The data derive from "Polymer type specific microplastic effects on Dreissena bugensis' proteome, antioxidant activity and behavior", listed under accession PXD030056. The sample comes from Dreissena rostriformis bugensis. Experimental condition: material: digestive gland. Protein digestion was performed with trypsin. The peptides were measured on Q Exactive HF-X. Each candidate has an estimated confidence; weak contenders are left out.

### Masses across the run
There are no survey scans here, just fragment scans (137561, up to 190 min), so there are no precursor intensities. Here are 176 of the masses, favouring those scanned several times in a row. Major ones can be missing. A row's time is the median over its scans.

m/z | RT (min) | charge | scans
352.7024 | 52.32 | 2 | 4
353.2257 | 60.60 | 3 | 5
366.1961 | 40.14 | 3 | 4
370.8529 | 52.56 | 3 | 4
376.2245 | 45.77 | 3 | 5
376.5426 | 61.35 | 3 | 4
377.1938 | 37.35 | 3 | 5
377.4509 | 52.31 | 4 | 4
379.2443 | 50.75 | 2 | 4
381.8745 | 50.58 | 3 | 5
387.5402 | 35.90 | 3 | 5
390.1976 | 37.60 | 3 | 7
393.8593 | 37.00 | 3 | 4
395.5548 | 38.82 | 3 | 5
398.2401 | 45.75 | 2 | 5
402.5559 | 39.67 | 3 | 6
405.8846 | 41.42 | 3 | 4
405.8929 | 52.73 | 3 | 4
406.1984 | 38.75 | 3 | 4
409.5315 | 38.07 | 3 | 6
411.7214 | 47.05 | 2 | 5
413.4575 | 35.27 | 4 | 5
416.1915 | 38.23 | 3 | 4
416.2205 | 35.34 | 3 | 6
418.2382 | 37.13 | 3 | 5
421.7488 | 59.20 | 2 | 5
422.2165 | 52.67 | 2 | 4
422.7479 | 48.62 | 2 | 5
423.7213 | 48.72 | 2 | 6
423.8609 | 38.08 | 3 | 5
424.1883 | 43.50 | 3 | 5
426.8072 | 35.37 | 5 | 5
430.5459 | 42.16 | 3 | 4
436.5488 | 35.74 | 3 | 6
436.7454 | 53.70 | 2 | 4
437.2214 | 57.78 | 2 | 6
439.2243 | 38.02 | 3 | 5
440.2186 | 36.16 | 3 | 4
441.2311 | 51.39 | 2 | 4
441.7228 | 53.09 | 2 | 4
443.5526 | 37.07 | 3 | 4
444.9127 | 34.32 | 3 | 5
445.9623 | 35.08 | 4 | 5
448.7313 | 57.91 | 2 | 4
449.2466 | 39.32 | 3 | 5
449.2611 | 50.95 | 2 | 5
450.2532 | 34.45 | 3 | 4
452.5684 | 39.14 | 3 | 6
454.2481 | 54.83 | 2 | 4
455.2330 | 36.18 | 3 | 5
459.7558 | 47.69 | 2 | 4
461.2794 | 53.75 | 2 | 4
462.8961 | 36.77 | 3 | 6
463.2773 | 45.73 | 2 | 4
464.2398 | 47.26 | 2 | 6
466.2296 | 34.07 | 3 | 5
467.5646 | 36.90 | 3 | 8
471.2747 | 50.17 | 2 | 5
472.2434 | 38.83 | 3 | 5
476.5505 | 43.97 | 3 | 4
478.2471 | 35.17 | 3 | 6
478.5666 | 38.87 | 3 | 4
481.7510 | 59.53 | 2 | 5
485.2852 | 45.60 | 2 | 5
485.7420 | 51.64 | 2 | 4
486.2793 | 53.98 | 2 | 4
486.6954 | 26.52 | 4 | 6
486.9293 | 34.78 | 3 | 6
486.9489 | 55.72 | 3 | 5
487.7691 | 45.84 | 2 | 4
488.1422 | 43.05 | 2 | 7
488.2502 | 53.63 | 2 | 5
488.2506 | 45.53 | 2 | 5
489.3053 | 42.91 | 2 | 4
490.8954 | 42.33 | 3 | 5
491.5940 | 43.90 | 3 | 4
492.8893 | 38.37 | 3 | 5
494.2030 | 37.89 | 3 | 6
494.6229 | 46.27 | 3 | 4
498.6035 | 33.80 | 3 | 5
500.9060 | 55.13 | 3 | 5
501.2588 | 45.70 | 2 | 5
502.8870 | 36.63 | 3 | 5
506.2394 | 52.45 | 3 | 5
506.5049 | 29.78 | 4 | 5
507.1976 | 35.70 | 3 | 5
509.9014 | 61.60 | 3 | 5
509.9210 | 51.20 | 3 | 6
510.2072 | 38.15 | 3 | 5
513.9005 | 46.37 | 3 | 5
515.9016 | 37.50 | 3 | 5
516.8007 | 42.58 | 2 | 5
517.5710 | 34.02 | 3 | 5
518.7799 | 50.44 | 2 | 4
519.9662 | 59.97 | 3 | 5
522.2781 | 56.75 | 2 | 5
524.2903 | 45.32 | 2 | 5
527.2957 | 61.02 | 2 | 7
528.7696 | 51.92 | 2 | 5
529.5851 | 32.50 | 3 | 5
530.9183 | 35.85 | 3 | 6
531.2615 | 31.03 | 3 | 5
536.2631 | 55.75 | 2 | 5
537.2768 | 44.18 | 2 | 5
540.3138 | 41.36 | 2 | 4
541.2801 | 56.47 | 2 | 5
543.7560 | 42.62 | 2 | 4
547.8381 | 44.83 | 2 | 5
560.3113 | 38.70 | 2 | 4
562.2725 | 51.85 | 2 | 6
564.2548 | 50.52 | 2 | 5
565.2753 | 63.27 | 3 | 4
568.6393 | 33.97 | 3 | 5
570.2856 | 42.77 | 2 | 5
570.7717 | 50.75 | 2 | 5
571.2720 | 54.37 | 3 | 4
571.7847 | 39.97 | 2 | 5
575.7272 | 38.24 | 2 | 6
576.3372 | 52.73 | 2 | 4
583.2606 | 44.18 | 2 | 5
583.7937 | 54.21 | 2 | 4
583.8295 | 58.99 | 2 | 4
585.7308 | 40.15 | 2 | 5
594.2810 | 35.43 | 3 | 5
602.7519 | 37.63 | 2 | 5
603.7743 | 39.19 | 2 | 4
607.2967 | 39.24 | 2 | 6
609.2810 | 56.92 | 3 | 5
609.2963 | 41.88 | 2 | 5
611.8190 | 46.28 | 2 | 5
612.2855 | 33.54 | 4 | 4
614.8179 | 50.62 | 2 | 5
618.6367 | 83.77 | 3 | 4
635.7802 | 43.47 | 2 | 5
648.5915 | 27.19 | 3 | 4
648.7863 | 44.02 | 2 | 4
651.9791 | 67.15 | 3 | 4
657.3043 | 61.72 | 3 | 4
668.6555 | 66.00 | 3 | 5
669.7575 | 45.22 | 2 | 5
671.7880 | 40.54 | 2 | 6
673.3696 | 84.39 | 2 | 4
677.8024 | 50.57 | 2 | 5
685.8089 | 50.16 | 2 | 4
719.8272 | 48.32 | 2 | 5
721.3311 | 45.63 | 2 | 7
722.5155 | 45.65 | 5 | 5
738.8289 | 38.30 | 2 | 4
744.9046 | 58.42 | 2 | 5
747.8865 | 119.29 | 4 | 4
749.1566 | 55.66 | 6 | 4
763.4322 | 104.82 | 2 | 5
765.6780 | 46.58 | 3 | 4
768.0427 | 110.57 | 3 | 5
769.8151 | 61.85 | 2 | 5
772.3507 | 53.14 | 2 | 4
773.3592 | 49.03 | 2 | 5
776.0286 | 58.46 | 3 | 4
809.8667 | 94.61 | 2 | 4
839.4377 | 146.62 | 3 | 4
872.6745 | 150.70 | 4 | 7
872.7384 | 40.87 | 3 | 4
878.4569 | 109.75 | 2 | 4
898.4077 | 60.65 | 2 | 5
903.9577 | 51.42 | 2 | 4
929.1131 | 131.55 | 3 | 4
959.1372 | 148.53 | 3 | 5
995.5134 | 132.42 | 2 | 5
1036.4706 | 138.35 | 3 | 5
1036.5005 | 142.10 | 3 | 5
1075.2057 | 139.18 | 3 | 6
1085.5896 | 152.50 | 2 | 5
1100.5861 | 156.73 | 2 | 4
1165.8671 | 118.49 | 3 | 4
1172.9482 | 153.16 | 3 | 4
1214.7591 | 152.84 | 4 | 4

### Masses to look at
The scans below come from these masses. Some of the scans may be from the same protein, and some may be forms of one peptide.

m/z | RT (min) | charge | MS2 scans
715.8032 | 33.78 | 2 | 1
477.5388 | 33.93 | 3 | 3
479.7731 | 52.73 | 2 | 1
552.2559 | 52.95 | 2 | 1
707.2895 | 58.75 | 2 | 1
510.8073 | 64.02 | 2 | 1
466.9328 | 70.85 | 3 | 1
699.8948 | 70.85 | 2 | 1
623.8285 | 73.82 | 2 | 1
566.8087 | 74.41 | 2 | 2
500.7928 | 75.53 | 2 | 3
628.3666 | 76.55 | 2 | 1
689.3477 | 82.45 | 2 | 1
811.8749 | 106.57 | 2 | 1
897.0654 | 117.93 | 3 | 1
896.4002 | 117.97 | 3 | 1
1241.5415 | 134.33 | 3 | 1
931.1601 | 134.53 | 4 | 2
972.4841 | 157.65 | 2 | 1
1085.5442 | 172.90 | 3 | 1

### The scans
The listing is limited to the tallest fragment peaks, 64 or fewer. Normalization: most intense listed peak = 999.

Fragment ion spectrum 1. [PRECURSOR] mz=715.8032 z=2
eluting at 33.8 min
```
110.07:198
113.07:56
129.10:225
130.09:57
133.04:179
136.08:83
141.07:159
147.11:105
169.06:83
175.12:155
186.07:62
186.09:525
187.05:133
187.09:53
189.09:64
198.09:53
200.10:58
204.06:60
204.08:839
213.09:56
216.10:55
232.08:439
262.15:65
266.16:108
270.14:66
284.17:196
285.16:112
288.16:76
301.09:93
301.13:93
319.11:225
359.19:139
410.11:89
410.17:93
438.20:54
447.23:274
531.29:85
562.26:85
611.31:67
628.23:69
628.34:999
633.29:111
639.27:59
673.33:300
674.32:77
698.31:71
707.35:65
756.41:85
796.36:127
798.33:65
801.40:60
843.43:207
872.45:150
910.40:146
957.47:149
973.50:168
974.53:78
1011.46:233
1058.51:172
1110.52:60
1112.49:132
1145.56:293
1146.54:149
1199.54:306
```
Identified fragments:
147.11,y1+ +K
284.17,y2+ +H
447.23,y3+ +Y
562.26,y4+ +D
633.29,y5+ +A
796.36,y6+ +Y
910.40,y7+ +N
1011.46,y8+ +T
1112.49,y9+ +T
1199.54,y10+ +S
232.08,b2+ +C(+57.02)A
319.11,b3+ +S
129.10,y1-H2O+
130.09,y1-NH3+
266.16,y2-H2O+
301.09,b3-H2O+
133.04,a1+
204.08,a2+
110.07,H immonium
136.08,Y immonium
Proposed sequence: C(+57.02)ASTTNYADYHK
P(correct): 0.99
Next best: n/a
From: Cellulase (DPMN_122766, A0A9D4GP50, Dreissena polymorpha)

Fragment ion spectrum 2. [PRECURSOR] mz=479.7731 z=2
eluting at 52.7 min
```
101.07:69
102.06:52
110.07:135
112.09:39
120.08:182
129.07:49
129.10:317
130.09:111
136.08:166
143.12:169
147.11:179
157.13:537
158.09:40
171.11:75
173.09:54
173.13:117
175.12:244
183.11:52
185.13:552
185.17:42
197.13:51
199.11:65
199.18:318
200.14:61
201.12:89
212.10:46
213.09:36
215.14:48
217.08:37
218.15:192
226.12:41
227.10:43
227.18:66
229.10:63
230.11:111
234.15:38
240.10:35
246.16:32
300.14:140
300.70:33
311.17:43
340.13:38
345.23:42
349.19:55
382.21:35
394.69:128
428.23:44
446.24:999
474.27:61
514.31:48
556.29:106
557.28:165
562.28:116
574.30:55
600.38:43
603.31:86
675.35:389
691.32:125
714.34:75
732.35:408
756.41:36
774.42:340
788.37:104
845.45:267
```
Identified fragments:
147.11,y1+ +K
218.15,y2+ +A
349.19,y3+ +M
446.24,y4+ +P
574.30,y5+ +Q
675.35,y6+ +T
774.42,y7+ +V
845.45,y8+ +A
185.13,b2+ +LA
129.10,y1-H2O+
130.09,y1-NH3+
200.14,y2-H2O+
201.12,y2-NH3+
428.23,y4-H2O+
557.28,y5-NH3+
756.41,y7-H2O+
157.13,a2+
143.12,int. AV-CO
171.11,int. AV
212.10,int. TQ-H2O
226.12,int. QP
229.10,int. PM
230.11,int. TQ
300.14,int. PMA
101.07,Q immonium
Proposed sequence: LAVTQPMAK
P(correct): 0.99
Next best: n/a
From: Uncharacterized protein (DPMN_167693, A0A9D4F505, Dreissena polymorpha)

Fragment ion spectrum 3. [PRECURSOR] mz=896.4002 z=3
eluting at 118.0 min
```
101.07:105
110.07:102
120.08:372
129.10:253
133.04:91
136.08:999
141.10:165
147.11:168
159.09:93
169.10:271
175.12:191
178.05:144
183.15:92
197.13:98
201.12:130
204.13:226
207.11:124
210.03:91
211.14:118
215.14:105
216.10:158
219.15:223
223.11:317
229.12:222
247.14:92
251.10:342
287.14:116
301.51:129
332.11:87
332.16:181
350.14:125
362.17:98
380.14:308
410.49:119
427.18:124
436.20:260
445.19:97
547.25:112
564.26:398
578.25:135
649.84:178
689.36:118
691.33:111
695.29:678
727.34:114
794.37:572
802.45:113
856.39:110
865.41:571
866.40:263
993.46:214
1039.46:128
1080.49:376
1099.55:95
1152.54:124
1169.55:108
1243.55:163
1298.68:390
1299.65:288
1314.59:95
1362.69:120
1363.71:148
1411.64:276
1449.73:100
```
Identified fragments:
175.12,y1+ +R
436.20,y3+ +TC(+57.02)
564.26,y4+ +Q
695.29,y5+ +M
794.37,y6+ +V
865.41,y7+ +A
993.46,y8+ +Q
1080.49,y9+ +S
1243.55,y10+ +Y
1314.59,y11+ +A
1411.64,y12+ +P
247.14,b2+ +FV
362.17,b3+ +D
578.25,b5+ +DT
691.33,b6+ +I
219.15,a2+
141.10,int. PA-CO
169.10,int. PA
197.13,int. TI-H2O
215.14,int. TI
216.10,int. SQ
223.11,int. SY-CO
251.10,int. SY
287.14,int. SQA
332.16,int. YPA
445.19,int. DDTI
101.07,Q immonium
120.08,F immonium
133.04,C(cam) immonium
136.08,Y immonium
Proposed sequence: FVDDTIYGDSYPAYSQAVMQTC(+57.02)R
P(correct): 0.99
Next best: n/a
From: Uncharacterized protein (DPMN_167693, A0A9D4F505, Dreissena polymorpha)

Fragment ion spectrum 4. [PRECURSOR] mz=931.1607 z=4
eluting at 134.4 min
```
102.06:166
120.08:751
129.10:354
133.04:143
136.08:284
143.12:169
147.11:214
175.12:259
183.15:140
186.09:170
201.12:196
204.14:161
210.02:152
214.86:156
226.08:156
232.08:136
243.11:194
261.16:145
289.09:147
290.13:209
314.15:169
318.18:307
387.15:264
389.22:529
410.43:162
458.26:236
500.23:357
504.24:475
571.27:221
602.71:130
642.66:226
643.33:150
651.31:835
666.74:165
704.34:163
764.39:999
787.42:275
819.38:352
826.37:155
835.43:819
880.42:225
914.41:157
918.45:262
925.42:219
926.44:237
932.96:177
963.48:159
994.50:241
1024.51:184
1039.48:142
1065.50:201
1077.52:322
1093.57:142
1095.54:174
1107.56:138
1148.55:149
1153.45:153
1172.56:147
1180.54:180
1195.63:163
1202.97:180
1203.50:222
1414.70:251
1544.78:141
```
Identified fragments:
147.11,y1+ +K
204.14,y2+ +G
261.16,y3+ +G
318.18,y4+ +G
389.22,y5+ +A
504.24,y6+ +D
651.31,y7+ +F
764.39,y8+ +L
835.43,y9+ +A
963.48,y10+ +Q
1077.52,y11+ +N
1148.55,y12+ +A
289.09,b3+ +GAC(+57.02)
129.10,y1-H2O+
186.09,int. AGG
243.11,int. AGGG
314.15,int. ANQ
120.08,F immonium
133.04,C(cam) immonium
Proposed sequence: GAC(+57.02)GC(+57.02)GPSNNDNQFPWNHSGFVVAANQALFDAGGGK
P(correct): 0.90
Next best: n/a
From: Cellulase (DPMN_122766, A0A9D4GP50, Dreissena polymorpha)

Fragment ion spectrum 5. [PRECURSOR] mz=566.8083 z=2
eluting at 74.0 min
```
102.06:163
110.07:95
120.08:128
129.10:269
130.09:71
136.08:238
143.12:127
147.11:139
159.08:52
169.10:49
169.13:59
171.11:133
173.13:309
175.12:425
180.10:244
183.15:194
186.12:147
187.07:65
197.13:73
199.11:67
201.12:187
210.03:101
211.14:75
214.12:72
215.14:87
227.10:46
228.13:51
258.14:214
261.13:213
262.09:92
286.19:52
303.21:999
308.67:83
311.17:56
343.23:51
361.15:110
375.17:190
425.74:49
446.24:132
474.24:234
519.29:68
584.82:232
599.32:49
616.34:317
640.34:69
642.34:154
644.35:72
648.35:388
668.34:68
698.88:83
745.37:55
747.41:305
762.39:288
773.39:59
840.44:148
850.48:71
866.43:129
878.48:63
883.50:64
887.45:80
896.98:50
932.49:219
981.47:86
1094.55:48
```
Identified fragments:
175.12,y1+ +R
648.35,y5+
762.39,y6+ +N
932.49,y8+ +GI
201.12,b2+ +SL
258.14,b3+ +G
173.13,a2+
375.17,int. NPY
474.24,int. NPYV
136.08,Y immonium
Proposed sequence: SLGINPYVNR
P(correct): 0.99
Next best: n/a
From: Calponin-homology (CH) domain-containing protein (DPMN_006175, A0A9D4RUM4, Dreissena polymorpha)

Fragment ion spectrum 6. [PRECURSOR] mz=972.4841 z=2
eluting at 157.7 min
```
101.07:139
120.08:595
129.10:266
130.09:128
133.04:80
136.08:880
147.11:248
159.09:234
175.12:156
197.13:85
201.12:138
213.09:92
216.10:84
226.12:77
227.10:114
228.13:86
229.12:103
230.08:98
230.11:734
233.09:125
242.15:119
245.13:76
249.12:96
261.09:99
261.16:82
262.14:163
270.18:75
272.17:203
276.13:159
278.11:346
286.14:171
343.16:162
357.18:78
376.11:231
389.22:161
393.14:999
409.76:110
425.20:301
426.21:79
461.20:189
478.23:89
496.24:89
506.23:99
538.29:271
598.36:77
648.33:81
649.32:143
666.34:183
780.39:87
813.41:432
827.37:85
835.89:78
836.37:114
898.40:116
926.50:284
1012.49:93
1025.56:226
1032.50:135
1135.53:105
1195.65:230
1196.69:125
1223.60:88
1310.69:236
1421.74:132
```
Identified fragments:
147.11,y1+ +K
262.14,y2+ +D
425.20,y3+ +Y
538.29,y4+ +L
666.34,y5+ +Q
813.41,y6+ +F
926.50,y7+ +I
1025.56,y8+ +V
1195.65,y10+ +GL
1310.69,y11+ +D
278.11,b2+ +YN
393.14,b3+ +D
506.23,b4+ +L
129.10,y1-H2O+
130.09,y1-NH3+
648.33,y5-H2O+
649.32,y5-NH3+
1421.74,y12-NH3+
261.09,b2-NH3+
376.11,b3-NH3+
478.23,a4+
201.12,int. DL-CO
229.12,int. DL
230.08,int. ND
242.15,int. LQ
261.16,int. IF
270.18,int. GLV
276.13,int. FQ
286.14,int. DGL
343.16,int. NDL
357.18,int. DLQ
389.22,int. IFQ
101.07,Q immonium
120.08,F immonium
136.08,Y immonium
Proposed sequence: YNDLQDGLVIFQLYDK
P(correct): 0.90
Next best: n/a
From: Calponin-homology (CH) domain-containing protein (DPMN_006175, A0A9D4RUM4, Dreissena polymorpha)

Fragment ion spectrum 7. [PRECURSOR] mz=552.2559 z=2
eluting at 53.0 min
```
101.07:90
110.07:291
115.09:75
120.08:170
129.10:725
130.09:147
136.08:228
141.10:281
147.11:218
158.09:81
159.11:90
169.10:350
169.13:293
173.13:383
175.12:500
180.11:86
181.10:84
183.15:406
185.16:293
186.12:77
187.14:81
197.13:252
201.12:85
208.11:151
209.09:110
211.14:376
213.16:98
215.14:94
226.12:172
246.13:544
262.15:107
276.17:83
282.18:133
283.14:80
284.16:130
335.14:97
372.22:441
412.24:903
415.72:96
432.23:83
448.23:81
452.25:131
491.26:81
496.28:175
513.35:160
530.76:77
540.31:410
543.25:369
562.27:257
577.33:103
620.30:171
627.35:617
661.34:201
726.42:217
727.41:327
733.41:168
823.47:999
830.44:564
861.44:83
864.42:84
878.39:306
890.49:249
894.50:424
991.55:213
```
Identified fragments:
175.12,y1+ +R
262.15,y2+ +S
448.23,y3+ +W
562.27,y4+ +N
661.34,y5+ +V
878.39,y7+ +GC(+57.02)
226.12,b2+ +QP
283.14,b3+ +G
158.09,y1-NH3+
208.11,b2-H2O+
209.09,b2-NH3+
101.07,a1+
543.25,precursor-H2O++
Proposed sequence: QPGC(+57.02)VNWSR
P(correct): 0.99
Next best: n/a
From: Calponin-homology (CH) domain-containing protein (DPMN_006175, A0A9D4RUM4, Dreissena polymorpha)

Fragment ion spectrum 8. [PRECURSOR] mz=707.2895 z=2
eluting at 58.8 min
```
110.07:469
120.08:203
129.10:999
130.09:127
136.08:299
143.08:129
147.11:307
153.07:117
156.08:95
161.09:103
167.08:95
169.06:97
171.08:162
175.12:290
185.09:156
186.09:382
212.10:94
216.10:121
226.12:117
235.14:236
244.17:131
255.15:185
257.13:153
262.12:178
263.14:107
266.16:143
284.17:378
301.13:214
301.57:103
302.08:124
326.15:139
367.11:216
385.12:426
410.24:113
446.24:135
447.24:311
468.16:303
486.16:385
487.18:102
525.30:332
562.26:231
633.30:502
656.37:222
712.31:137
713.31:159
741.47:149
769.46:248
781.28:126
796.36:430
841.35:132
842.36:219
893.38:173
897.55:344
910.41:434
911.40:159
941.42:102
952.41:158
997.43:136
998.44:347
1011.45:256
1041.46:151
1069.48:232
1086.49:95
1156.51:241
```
Compared with scan 1, the neutral mass is about 17.03 Da lighter. Shared peaks include scan 1's y1+, y2+, y3+, y4+, y5+, y6+, y7+ and y8+. Shifted by that mass: scan 1's b3+ to 302.08.
Identified fragments:
147.11,y1+ +K
284.17,y2+ +H
447.24,y3+ +Y
562.26,y4+ +D
633.30,y5+ +A
796.36,y6+ +Y
910.41,y7+ +N
1011.45,y8+ +T
302.08,b3+ +C(+39.99)AS
781.28,b7+
129.10,y1-H2O+
130.09,y1-NH3+
266.16,y2-H2O+
893.38,y7-NH3+
385.12,b4-H2O+
486.16,b5-H2O+
110.07,H immonium
136.08,Y immonium
Proposed sequence: C(+39.99)ASTTNYADYHK
P(correct): 0.70
Next best: n/a
From: Cellulase (DPMN_122766, A0A9D4GP50, Dreissena polymorpha), if the peptide is right

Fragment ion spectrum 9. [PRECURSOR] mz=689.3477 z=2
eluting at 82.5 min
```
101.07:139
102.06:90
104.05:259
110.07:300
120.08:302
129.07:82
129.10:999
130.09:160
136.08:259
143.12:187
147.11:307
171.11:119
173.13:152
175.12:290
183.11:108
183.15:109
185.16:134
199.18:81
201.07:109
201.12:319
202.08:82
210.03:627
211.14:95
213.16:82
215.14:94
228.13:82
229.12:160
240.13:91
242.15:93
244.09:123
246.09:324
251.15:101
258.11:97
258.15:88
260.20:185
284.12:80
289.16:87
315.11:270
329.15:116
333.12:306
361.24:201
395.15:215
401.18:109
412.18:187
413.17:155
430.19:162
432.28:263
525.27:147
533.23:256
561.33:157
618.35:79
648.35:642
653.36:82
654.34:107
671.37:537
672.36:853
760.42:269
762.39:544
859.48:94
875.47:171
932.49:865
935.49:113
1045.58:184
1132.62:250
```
Relative to scan 5, the neutral mass is about 245.08 Da heavier. The peaks in common include scan 5's y1+, y5+, y6+ and y8+.
Identified fragments:
175.12,y1+ +R
289.16,y2+ +N
648.35,y5+ +PYV
762.39,y6+ +N
875.47,y7+ +I
932.49,y8+ +G
1045.58,y9+ +L
1132.62,y10+ +S
246.09,b2+ +MN
333.12,b3+ +S
315.11,b3-H2O+
240.13,int. SLG-H2O
258.15,int. SLG
104.05,M immonium
136.08,Y immonium
Proposed sequence: MNSLGINPYVNR
P(correct): 0.99
Next best: n/a
From: Calponin-homology (CH) domain-containing protein (DPMN_006175, A0A9D4RUM4, Dreissena polymorpha)

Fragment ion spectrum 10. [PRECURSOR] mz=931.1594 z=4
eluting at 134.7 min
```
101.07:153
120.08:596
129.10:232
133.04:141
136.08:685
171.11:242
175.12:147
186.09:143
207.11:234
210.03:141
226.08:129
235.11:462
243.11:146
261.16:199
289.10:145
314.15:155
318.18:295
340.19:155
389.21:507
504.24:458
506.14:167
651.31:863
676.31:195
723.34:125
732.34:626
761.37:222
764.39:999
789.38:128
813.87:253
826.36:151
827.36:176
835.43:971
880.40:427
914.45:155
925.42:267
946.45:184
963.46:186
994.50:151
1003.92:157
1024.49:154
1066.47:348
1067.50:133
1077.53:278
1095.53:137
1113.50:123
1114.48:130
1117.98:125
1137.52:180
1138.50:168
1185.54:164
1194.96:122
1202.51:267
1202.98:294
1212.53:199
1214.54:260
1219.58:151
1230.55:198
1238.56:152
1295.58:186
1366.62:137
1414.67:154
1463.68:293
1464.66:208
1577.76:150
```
Same precursor as scan 4 and at about the same time. Recurring here: scan 4's y3+, y4+, y5+, y6+, y7+, y8+, y9+ and y11+.
Identified fragments:
261.16,y3+ +GGK
318.18,y4+ +G
389.21,y5+ +A
504.24,y6+ +D
651.31,y7+ +F
764.39,y8+ +L
835.43,y9+ +A
1077.53,y11+ +NQ
289.10,b3+ +GAC(+57.02)
506.14,b5+ +GC(+57.02)
129.10,y1-H2O+
946.45,y10-NH3+
914.45,y19-H2O++
101.07,a2+
186.09,int. AGG
243.11,int. AGGG
314.15,int. ANQ
120.08,F immonium
133.04,C(cam) immonium
Proposed sequence: GAC(+57.02)GC(+57.02)GPSNNDNQFPWNHSGFVVAANQALFDAGGGK
P(correct): 0.90
Next best: n/a
From: Cellulase (DPMN_122766, A0A9D4GP50, Dreissena polymorpha)

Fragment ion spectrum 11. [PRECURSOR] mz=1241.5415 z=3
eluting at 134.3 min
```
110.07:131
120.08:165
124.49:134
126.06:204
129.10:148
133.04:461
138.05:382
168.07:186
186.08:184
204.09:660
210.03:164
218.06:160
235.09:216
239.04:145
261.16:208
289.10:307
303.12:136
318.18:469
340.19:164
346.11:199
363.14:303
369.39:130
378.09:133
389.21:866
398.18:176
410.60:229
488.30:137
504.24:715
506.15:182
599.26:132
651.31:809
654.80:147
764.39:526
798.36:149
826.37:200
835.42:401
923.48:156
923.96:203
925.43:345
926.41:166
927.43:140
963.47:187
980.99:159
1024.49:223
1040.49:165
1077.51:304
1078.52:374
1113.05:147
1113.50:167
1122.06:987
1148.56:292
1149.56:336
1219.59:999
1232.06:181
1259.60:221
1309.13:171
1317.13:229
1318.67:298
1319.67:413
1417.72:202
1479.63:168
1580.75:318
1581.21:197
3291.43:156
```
Against scan 4, the neutral mass is about 0.99 Da heavier. Recurring here: that scan's y5+, y6+, y7+, y8+, y9+, y10+, y11+ and y12+.
Identified fragments:
261.16,y3+ +GGK
318.18,y4+ +G
389.21,y5+ +A
504.24,y6+ +D
651.31,y7+ +F
764.39,y8+ +L
835.42,y9+ +A
963.47,y10+ +Q
1077.51,y11+ +N
1148.56,y12+ +A
1219.59,y13+ +A
1318.67,y14+ +V
1417.72,y15+ +V
923.48,y19++
1122.06,y22++ +PWN
1259.60,y24++ +QF
1317.13,y25++ +N(+0.98)
1580.75,y30++
289.10,b3+ +GAC(+57.02)
346.11,b4+ +G
506.15,b5+ +C(+57.02)
129.10,y1-H2O+
1113.05,y22-H2O++
218.06,int. C(+57.02)G
378.09,int. C(+57.02)GC(+57.02)
398.18,int. PWN
110.07,H immonium
120.08,F immonium
133.04,C(cam) immonium
1078.52,y11+ isotope
1149.56,y12+ isotope
1319.67,y14+ isotope
Proposed sequence: GAC(+57.02)GC(+57.02)GPSNNDN(+0.98)QFPWNHSGFVVAANQALFDAGGGK
P(correct): 0.75
Next best: GAC(+57.02)GC(+57.02)GPSNNDNQ(+0.98)FPWNHSGFVVAANQALFDAGGGK (confidence 0.05)
From: Cellulase (DPMN_122766, A0A9D4GP50, Dreissena polymorpha), if the peptide is right

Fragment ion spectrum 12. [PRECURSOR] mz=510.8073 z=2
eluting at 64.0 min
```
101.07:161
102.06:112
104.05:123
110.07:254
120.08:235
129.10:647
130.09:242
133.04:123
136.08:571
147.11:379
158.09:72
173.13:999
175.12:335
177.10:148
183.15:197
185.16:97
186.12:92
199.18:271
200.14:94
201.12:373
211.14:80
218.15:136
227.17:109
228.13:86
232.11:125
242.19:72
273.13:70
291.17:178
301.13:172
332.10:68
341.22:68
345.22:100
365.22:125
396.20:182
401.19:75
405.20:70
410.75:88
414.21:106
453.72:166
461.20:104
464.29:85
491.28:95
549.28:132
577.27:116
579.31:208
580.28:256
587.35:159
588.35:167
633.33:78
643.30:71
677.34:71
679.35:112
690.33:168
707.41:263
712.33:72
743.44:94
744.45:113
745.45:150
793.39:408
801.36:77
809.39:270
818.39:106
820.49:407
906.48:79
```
Identified fragments:
147.11,y1+ +K
218.15,y2+ +A
365.22,y3+ +F
464.29,y4+ +V
579.31,y5+ +D
707.41,y6+ +K
820.49,y7+ +L
410.75,y7++
201.12,b2+ +TV
129.10,y1-H2O+
130.09,y1-NH3+
200.14,y2-H2O+
173.13,a2+
120.08,F immonium
Proposed sequence: TVLKDVFAK
P(correct): 0.99
Next best: n/a
From: DEK-C domain-containing protein (DPMN_081428, A0A9D3Y4Y4, Dreissena polymorpha)
Probably co-isolated: C(+57.02)NGVLEGIR, 2+, precursor 509.26. Ions: y1+ 175.12, b3+ 332.10, y3+ 345.22, y5+ 587.35, y7+ 743.44

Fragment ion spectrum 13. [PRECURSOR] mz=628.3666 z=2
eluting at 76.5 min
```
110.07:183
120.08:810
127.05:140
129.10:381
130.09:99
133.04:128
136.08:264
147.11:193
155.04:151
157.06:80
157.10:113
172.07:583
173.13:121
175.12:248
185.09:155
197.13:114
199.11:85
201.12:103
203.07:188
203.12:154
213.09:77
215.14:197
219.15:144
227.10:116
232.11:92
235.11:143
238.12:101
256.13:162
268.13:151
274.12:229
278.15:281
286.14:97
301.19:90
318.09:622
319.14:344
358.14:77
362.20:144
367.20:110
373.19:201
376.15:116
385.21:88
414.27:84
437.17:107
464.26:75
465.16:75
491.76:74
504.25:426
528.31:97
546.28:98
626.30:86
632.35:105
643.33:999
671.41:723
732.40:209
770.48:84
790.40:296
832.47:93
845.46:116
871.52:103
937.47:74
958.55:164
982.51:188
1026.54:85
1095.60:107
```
Identified fragments:
147.11,y1+ +K
362.20,y4+ +SAG
671.41,y7+ +PLV
770.48,y8+ +V
871.52,y9+ +T
958.55,y10+ +S
528.31,y11++ +P
201.12,b2+ +IS
385.21,b4+ +PS
129.10,y1-H2O+
130.09,y1-NH3+
367.20,b4-H2O+
173.13,a2+
Proposed sequence: ISPSTVPLVSAGK
P(correct): 0.99
Next best: n/a
From: Uncharacterized protein (DPMN_167693, A0A9D4F505, Dreissena polymorpha)
Probably co-isolated: GNFVGPTILHNVKPEMK, 3+, precursor 627.67. Ions: b2+ 172.07, y2+ 278.15, b3+ 319.14, y4+ 504.25, y5+ 632.35, y7+ 845.46, y8+ 982.51, y9+ 1095.60

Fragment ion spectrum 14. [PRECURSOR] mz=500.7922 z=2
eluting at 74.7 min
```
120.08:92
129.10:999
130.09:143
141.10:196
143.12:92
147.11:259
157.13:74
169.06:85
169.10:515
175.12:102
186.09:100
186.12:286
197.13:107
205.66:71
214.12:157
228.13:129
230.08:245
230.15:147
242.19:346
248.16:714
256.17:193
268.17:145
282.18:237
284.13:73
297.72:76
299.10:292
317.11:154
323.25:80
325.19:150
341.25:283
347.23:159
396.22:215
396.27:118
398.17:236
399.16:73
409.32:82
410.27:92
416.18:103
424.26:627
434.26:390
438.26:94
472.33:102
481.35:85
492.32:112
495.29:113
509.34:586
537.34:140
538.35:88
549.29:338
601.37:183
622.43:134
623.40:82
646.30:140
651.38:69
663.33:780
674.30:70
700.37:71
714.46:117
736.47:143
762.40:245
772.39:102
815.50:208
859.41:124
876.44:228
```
Identified fragments:
175.12,y1+ +R
472.33,y4+ +LIA
601.37,y5+ +E
714.46,y6+ +L
815.50,y7+ +T
186.09,b2+ +GQ
169.06,b2-NH3+
Proposed sequence: GQTLELIAR
P(correct): 0.90
Next best: n/a
From: Uncharacterized protein (DPMN_167693, A0A9D4F505, Dreissena polymorpha)

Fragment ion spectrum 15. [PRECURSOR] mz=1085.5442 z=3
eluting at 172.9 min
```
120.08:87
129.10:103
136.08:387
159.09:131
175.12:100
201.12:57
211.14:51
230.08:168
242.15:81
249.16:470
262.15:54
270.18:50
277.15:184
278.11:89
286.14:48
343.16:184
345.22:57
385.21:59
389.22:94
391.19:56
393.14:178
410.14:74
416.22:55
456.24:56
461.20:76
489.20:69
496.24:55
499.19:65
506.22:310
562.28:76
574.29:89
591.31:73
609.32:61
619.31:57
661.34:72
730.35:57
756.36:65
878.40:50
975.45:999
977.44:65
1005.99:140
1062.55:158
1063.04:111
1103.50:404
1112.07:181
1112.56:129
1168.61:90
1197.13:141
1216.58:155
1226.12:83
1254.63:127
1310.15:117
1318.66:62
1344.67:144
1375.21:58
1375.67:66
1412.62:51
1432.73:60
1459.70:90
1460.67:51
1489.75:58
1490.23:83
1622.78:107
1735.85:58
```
Relative to scan 7, the neutral mass is about 2151.11 Da heavier. Recurring here: that scan's y1+, y2+, y4+, y5+ and y7+.
Identified fragments:
175.12,y1+ +R
262.15,y2+ +S
562.28,y4+ +NW
661.34,y5+ +V
878.40,y7+ +GC(+57.02)
975.45,y8+ +P
1103.50,y9+ +Q
1216.58,y10+ +I
1344.67,y11+ +K
1459.70,y12+ +D
730.35,y12++
1622.78,y13+ +Y
1735.85,y14+ +L
1005.99,y16++ +FQ
1062.55,y17++ +I
1112.07,y18++ +V
1168.61,y19++ +L
1197.13,y20++ +G
1254.63,y21++ +D
1318.66,y22++ +Q
1375.21,y23++ +L
1432.73,y24++ +D
1489.75,y25++ +N
277.15,b2+ +LY
391.19,b3+ +N
506.22,b4+ +D
619.31,b5+ +L
1310.15,y22-NH3++
489.20,b4-NH3+
249.16,a2+
591.31,a5+
230.08,int. ND
242.15,int. LQ
270.18,int. GLV
278.11,int. YN
286.14,int. DGL
343.16,int. NDL
389.22,int. IFQ
393.14,int. YND
120.08,F immonium
136.08,Y immonium
159.09,W immonium
Proposed sequence: LYNDLQDGLVIFQLYDKIQPGC(+57.02)VNWSR
P(correct): 0.99
Next best: n/a
From: Calponin-homology (CH) domain-containing protein (DPMN_006175, A0A9D4RUM4, Dreissena polymorpha)

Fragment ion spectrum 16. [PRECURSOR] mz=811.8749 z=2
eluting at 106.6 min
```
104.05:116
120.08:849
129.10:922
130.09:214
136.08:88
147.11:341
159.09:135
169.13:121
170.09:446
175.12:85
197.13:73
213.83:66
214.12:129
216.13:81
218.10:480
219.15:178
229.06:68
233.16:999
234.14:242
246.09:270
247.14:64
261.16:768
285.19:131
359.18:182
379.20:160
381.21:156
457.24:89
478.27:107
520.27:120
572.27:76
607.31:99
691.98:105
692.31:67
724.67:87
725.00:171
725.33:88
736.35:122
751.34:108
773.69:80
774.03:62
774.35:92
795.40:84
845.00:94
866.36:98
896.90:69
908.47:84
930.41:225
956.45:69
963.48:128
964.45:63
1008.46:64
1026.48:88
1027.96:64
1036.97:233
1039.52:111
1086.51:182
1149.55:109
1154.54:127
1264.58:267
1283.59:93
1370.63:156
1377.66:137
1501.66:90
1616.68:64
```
Identified fragments:
147.11,y1+ +K
379.20,y3+ +TM
478.27,y4+ +V
607.31,y5+ +E
736.35,y6+ +E
963.48,y8+ +NL
1149.55,y10+ +DA
1264.58,y11+ +D
1377.66,y12+ +L
246.09,b2+ +NM
359.18,b3+ +L
129.10,y1-H2O+
130.09,y1-NH3+
229.06,b2-NH3+
218.10,a2+
104.05,M immonium
Proposed sequence: NMLDDANLEEVTMK
P(correct): 0.99
Next best: n/a
From: DEK-C domain-containing protein (DPMN_081428, A0A9D3Y4Y4, Dreissena polymorpha)
Probably co-isolated: LFVGGVKDDMSEDMIREEFSK, 3+, precursor 811.39. Ions: y2+ 234.14, b2+ 261.16, y3+ 381.21, y6+ 795.40, y8+ 1039.52, y9+ 1154.54, y10+ 1283.59, y11+ 1370.63, y12+ 1501.66

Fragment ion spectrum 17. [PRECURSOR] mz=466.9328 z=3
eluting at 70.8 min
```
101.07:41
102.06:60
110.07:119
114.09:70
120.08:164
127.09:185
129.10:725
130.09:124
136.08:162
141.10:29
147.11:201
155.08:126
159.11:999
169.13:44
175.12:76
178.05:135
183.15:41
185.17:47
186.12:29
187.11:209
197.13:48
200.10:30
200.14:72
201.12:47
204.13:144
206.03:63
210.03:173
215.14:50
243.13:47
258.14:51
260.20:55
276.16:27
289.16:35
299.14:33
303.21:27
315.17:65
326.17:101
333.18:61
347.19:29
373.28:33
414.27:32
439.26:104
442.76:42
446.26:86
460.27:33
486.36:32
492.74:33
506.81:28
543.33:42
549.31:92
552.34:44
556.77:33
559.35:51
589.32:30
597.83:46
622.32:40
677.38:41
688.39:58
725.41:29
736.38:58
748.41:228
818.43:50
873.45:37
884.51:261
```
Identified fragments:
147.11,y1+ +K
204.13,y2+ +G
333.18,y3+ +E
446.26,y4+ +L
559.35,y5+ +I
688.39,y6+ +E
884.51,y8+ +PV
442.76,y8++
506.81,y9++ +K
201.12,b2+ +SL
258.14,b5++ +DAK
129.10,y1-H2O+
130.09,y1-NH3+
186.12,y2-H2O+
187.11,y2-NH3+
315.17,y3-H2O+
589.32,b11-H2O++
326.17,int. PVE
439.26,int. PVEI
552.34,int. PVEIL
102.06,E immonium
Proposed sequence: SLDAKPVEILEGK
P(correct): 0.99
Next best: n/a
From: DEK-C domain-containing protein (DPMN_081428, A0A9D3Y4Y4, Dreissena polymorpha)

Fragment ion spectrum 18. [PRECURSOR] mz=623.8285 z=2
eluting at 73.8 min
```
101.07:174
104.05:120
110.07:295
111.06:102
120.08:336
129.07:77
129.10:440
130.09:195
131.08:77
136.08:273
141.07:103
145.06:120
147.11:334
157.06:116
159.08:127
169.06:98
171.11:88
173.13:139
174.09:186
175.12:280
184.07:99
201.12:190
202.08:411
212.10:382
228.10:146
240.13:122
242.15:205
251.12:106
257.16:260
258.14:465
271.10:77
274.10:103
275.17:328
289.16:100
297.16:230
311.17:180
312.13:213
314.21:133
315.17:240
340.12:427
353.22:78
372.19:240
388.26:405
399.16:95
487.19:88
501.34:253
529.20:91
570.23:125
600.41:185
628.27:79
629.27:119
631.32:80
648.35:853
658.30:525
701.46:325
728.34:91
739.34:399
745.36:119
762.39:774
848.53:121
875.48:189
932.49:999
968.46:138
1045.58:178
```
Against scan 5, this peptide measures about 114.04 Da heavier. Recurring here: scan 5's y1+, y5+, y6+ and y8+. Moved by the same mass: scan 5's b2+ to 315.17 (b3+ here), b3+ to 372.19 (b4+ here).
Identified fragments:
175.12,y1+ +R
289.16,y2+ +N
648.35,y5+ +PYV
762.39,y6+ +N
875.48,y7+ +I
932.49,y8+ +G
1045.58,y9+ +L
202.08,b2+ +NS
315.17,b3+ +L
372.19,b4+ +G
631.32,y5-NH3+
745.36,y6-NH3+
184.07,b2-H2O+
297.16,b3-H2O+
174.09,a2+
240.13,int. SLG-H2O
258.14,int. SLG
136.08,Y immonium
Proposed sequence: NSLGINPYVNR
P(correct): 0.99
Next best: n/a
From: Calponin-homology (CH) domain-containing protein (DPMN_006175, A0A9D4RUM4, Dreissena polymorpha)

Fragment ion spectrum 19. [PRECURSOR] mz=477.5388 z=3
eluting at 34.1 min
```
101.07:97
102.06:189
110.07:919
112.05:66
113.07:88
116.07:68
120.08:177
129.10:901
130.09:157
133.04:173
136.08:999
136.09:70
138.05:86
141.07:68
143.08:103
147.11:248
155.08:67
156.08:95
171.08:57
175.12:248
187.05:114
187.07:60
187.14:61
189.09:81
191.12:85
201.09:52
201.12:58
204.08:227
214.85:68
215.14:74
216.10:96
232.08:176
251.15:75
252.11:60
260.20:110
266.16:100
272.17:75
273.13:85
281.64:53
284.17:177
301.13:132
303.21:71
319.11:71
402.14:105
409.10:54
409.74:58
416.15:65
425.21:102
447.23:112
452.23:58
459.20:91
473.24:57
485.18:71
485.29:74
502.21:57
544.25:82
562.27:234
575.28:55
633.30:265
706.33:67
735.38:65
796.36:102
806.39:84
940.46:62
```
The same neutral mass as scan 1, at another charge and at about the same time. Recurring here: that scan's b2+, b3+, y1+, y2+, y3+, y4+, y5+ and y6+.
Identified fragments:
147.11,y1+ +K
284.17,y2+ +H
447.23,y3+ +Y
562.27,y4+ +D
281.64,y4++
633.30,y5+ +A
796.36,y6+ +Y
232.08,b2+ +C(+57.02)A
319.11,b3+ +S
129.10,y1-H2O+
130.09,y1-NH3+
266.16,y2-H2O+
544.25,y4-H2O+
402.14,b4-H2O+
133.04,a1+
204.08,a2+
171.08,int. ST-H2O
187.07,int. AD
189.09,int. ST
216.10,int. TN
273.13,int. YH-CO
301.13,int. YH
416.15,int. DYH
110.07,H immonium
136.08,Y immonium
Proposed sequence: C(+57.02)ASTTNYADYHK
P(correct): 0.99
Next best: n/a
From: Cellulase (DPMN_122766, A0A9D4GP50, Dreissena polymorpha)

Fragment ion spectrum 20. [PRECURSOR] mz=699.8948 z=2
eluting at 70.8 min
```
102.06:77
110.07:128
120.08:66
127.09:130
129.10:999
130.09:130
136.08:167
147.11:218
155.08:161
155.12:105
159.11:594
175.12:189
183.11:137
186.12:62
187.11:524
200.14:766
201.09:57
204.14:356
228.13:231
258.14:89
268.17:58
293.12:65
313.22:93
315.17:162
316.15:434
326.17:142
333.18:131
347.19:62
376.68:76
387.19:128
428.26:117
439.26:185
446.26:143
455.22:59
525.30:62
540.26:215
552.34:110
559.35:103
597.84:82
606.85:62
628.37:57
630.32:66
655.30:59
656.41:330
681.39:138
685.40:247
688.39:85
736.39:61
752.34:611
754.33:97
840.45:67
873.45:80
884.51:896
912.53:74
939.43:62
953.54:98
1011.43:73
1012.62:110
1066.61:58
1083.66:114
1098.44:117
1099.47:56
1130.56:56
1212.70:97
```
Same neutral mass as scan 17, in a different charge state and at about the same time. Shared peaks include that scan's y1+, y2+, y3+, y4+, y5+, y6+ and y8+.
Identified fragments:
147.11,y1+ +K
204.14,y2+ +G
333.18,y3+ +E
446.26,y4+ +L
559.35,y5+ +I
688.39,y6+ +E
884.51,y8+ +PV
316.15,b3+ +SLD
387.19,b4+ +A
840.45,b8+
953.54,b9+ +I
1066.61,b10+ +L
129.10,y1-H2O+
130.09,y1-NH3+
186.12,y2-H2O+
187.11,y2-NH3+
315.17,y3-H2O+
183.11,b2-H2O+
326.17,int. PVE
439.26,int. PVEI
552.34,int. PVEIL
681.39,int. PVEILE
102.06,E immonium
Proposed sequence: SLDAKPVEILEGK
P(correct): 0.99
Next best: n/a
From: DEK-C domain-containing protein (DPMN_081428, A0A9D3Y4Y4, Dreissena polymorpha)

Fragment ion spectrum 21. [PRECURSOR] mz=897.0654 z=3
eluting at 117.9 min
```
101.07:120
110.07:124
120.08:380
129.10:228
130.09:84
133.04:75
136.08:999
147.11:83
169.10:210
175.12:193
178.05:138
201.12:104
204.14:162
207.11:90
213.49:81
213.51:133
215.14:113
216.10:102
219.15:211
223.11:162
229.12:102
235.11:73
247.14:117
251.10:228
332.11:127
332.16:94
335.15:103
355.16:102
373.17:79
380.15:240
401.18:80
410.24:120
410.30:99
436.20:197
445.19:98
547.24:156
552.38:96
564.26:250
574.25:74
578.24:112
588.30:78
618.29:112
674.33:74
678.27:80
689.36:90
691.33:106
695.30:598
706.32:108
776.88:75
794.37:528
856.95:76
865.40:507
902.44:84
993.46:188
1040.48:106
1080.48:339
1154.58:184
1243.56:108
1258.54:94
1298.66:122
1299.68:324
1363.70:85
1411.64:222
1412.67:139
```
Identified fragments:
175.12,y1+ +R
335.15,y2+ +C(+57.02)
436.20,y3+ +T
564.26,y4+ +Q
695.30,y5+ +M
794.37,y6+ +V
865.40,y7+ +A
993.46,y8+ +Q
1080.48,y9+ +S
1243.56,y10+ +Y
1411.64,y12+ +PA
706.32,y12++
247.14,b2+ +FV
578.24,b5+ +DDT
691.33,b6+ +I
678.27,y5-NH3+
1258.54,b11-H2O+
219.15,a2+
169.10,int. PA
207.11,int. AY-CO
215.14,int. TI
216.10,int. SQ
223.11,int. SY-CO
235.11,int. AY
251.10,int. SY
332.11,int. DDT
332.16,int. YPA
445.19,int. DDTI
618.29,int. PAYSQA
101.07,Q immonium
120.08,F immonium
133.04,C(cam) immonium
136.08,Y immonium
Proposed sequence: FVDDTIYGDSYPAYSQAVMQTC(+57.02)R via the M+2 peak
P(correct): 0.99
Next best: n/a
From: Uncharacterized protein (DPMN_167693, A0A9D4F505, Dreissena polymorpha)

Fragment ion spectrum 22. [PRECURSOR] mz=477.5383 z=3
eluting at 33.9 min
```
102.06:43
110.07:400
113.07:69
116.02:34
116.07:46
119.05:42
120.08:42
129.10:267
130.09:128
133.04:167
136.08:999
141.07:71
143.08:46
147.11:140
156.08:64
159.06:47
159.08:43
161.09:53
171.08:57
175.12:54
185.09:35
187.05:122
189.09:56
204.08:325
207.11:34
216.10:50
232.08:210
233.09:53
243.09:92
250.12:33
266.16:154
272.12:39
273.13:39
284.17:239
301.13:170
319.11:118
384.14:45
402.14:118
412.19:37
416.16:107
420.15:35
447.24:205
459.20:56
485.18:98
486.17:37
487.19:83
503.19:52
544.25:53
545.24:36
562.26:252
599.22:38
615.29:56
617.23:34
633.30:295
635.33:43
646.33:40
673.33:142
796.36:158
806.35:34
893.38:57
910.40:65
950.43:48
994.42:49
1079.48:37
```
Same neutral mass as scan 1, in a different charge state and at about the same time. The peaks in common include that scan's b3+, y1+, y2+, y3+, y4+, y5+, y6+ and y7+.
Identified fragments:
147.11,y1+ +K
284.17,y2+ +H
447.24,y3+ +Y
562.26,y4+ +D
633.30,y5+ +A
796.36,y6+ +Y
910.40,y7+ +N
232.08,b2+ +C(+57.02)A
319.11,b3+ +S
420.15,b4+ +T
129.10,y1-H2O+
130.09,y1-NH3+
266.16,y2-H2O+
544.25,y4-H2O+
615.29,y5-H2O+
893.38,y7-NH3+
994.42,y8-NH3+
402.14,b4-H2O+
503.19,b5-H2O+
617.23,b6-H2O+
133.04,a1+
204.08,a2+
141.07,int. AS-H2O
159.08,int. AS
161.09,int. ST-CO
171.08,int. ST-H2O
189.09,int. ST
273.13,int. YH-CO
301.13,int. YH
416.16,int. DYH
487.19,int. ADYH
110.07,H immonium
136.08,Y immonium
Proposed sequence: C(+57.02)ASTTNYADYHK
P(correct): 0.99
Next best: n/a
From: Cellulase (DPMN_122766, A0A9D4GP50, Dreissena polymorpha)

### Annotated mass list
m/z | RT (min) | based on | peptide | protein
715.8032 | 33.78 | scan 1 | C(+57.02)ASTTNYADYHK | Cellulase (A0A9D4GP50)
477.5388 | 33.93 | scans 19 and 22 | C(+57.02)ASTTNYADYHK | Cellulase (A0A9D4GP50)
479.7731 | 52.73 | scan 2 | LAVTQPMAK | Uncharacterized protein (A0A9D4F505)
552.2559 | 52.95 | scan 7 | QPGC(+57.02)VNWSR | Calponin-homology (CH) domain-containing protein (A0A9D4RUM4)
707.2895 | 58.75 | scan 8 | C(+39.99)ASTTNYADYHK (uncertain) | Cellulase (A0A9D4GP50), if the peptide is right
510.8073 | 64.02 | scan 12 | TVLKDVFAK | DEK-C domain-containing protein (A0A9D3Y4Y4)
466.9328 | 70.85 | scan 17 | SLDAKPVEILEGK | DEK-C domain-containing protein (A0A9D3Y4Y4)
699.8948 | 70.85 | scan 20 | SLDAKPVEILEGK | DEK-C domain-containing protein (A0A9D3Y4Y4)
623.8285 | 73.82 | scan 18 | NSLGINPYVNR | Calponin-homology (CH) domain-containing protein (A0A9D4RUM4)
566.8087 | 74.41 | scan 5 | SLGINPYVNR | Calponin-homology (CH) domain-containing protein (A0A9D4RUM4)
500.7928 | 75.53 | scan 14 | GQTLELIAR | Uncharacterized protein (A0A9D4F505)
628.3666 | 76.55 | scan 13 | ISPSTVPLVSAGK | Uncharacterized protein (A0A9D4F505)
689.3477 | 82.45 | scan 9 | MNSLGINPYVNR | Calponin-homology (CH) domain-containing protein (A0A9D4RUM4)
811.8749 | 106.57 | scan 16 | NMLDDANLEEVTMK | DEK-C domain-containing protein (A0A9D3Y4Y4)
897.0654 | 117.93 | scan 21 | FVDDTIYGDSYPAYSQAVMQTC(+57.02)R via the M+2 peak | Uncharacterized protein (A0A9D4F505)
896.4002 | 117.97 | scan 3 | FVDDTIYGDSYPAYSQAVMQTC(+57.02)R | Uncharacterized protein (A0A9D4F505)
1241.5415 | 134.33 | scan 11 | GAC(+57.02)GC(+57.02)GPSNNDN(+0.98)QFPWNHSGFVVAANQALFDAGGGK (uncertain) | Cellulase (A0A9D4GP50), if the peptide is right
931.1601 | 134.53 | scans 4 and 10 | GAC(+57.02)GC(+57.02)GPSNNDNQFPWNHSGFVVAANQALFDAGGGK | Cellulase (A0A9D4GP50)
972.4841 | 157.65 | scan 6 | YNDLQDGLVIFQLYDK | Calponin-homology (CH) domain-containing protein (A0A9D4RUM4)
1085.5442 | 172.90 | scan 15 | LYNDLQDGLVIFQLYDKIQPGC(+57.02)VNWSR | Calponin-homology (CH) domain-containing protein (A0A9D4RUM4)

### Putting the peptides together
- Scans 1, 4, 10, 19 and 22: 2 peptides of Cellulase (DPMN_122766, A0A9D4GP50, Dreissena polymorpha). These scans cover residues 34-81 of its 201 residues. Scans 8 and 11 may belong here too.
- Scans 2, 3, 13, 14 and 21: 4 peptides of Uncharacterized protein (DPMN_167693, A0A9D4F505, Dreissena polymorpha). These scans cover residues 5-13, 27-35, 153-175 and 493-505 of its 550 residues.
- Scans 5, 6, 7, 9, 15 and 18: 6 peptides of Calponin-homology (CH) domain-containing protein (DPMN_006175, A0A9D4RUM4, Dreissena polymorpha). These scans cover residues 1-39 of its 58 residues.
- Scans 12, 16, 17 and 20: 3 peptides of DEK-C domain-containing protein (DPMN_081428, A0A9D3Y4Y4, Dreissena polymorpha). These scans cover residues 115-127 and 409-431 of its 453 residues.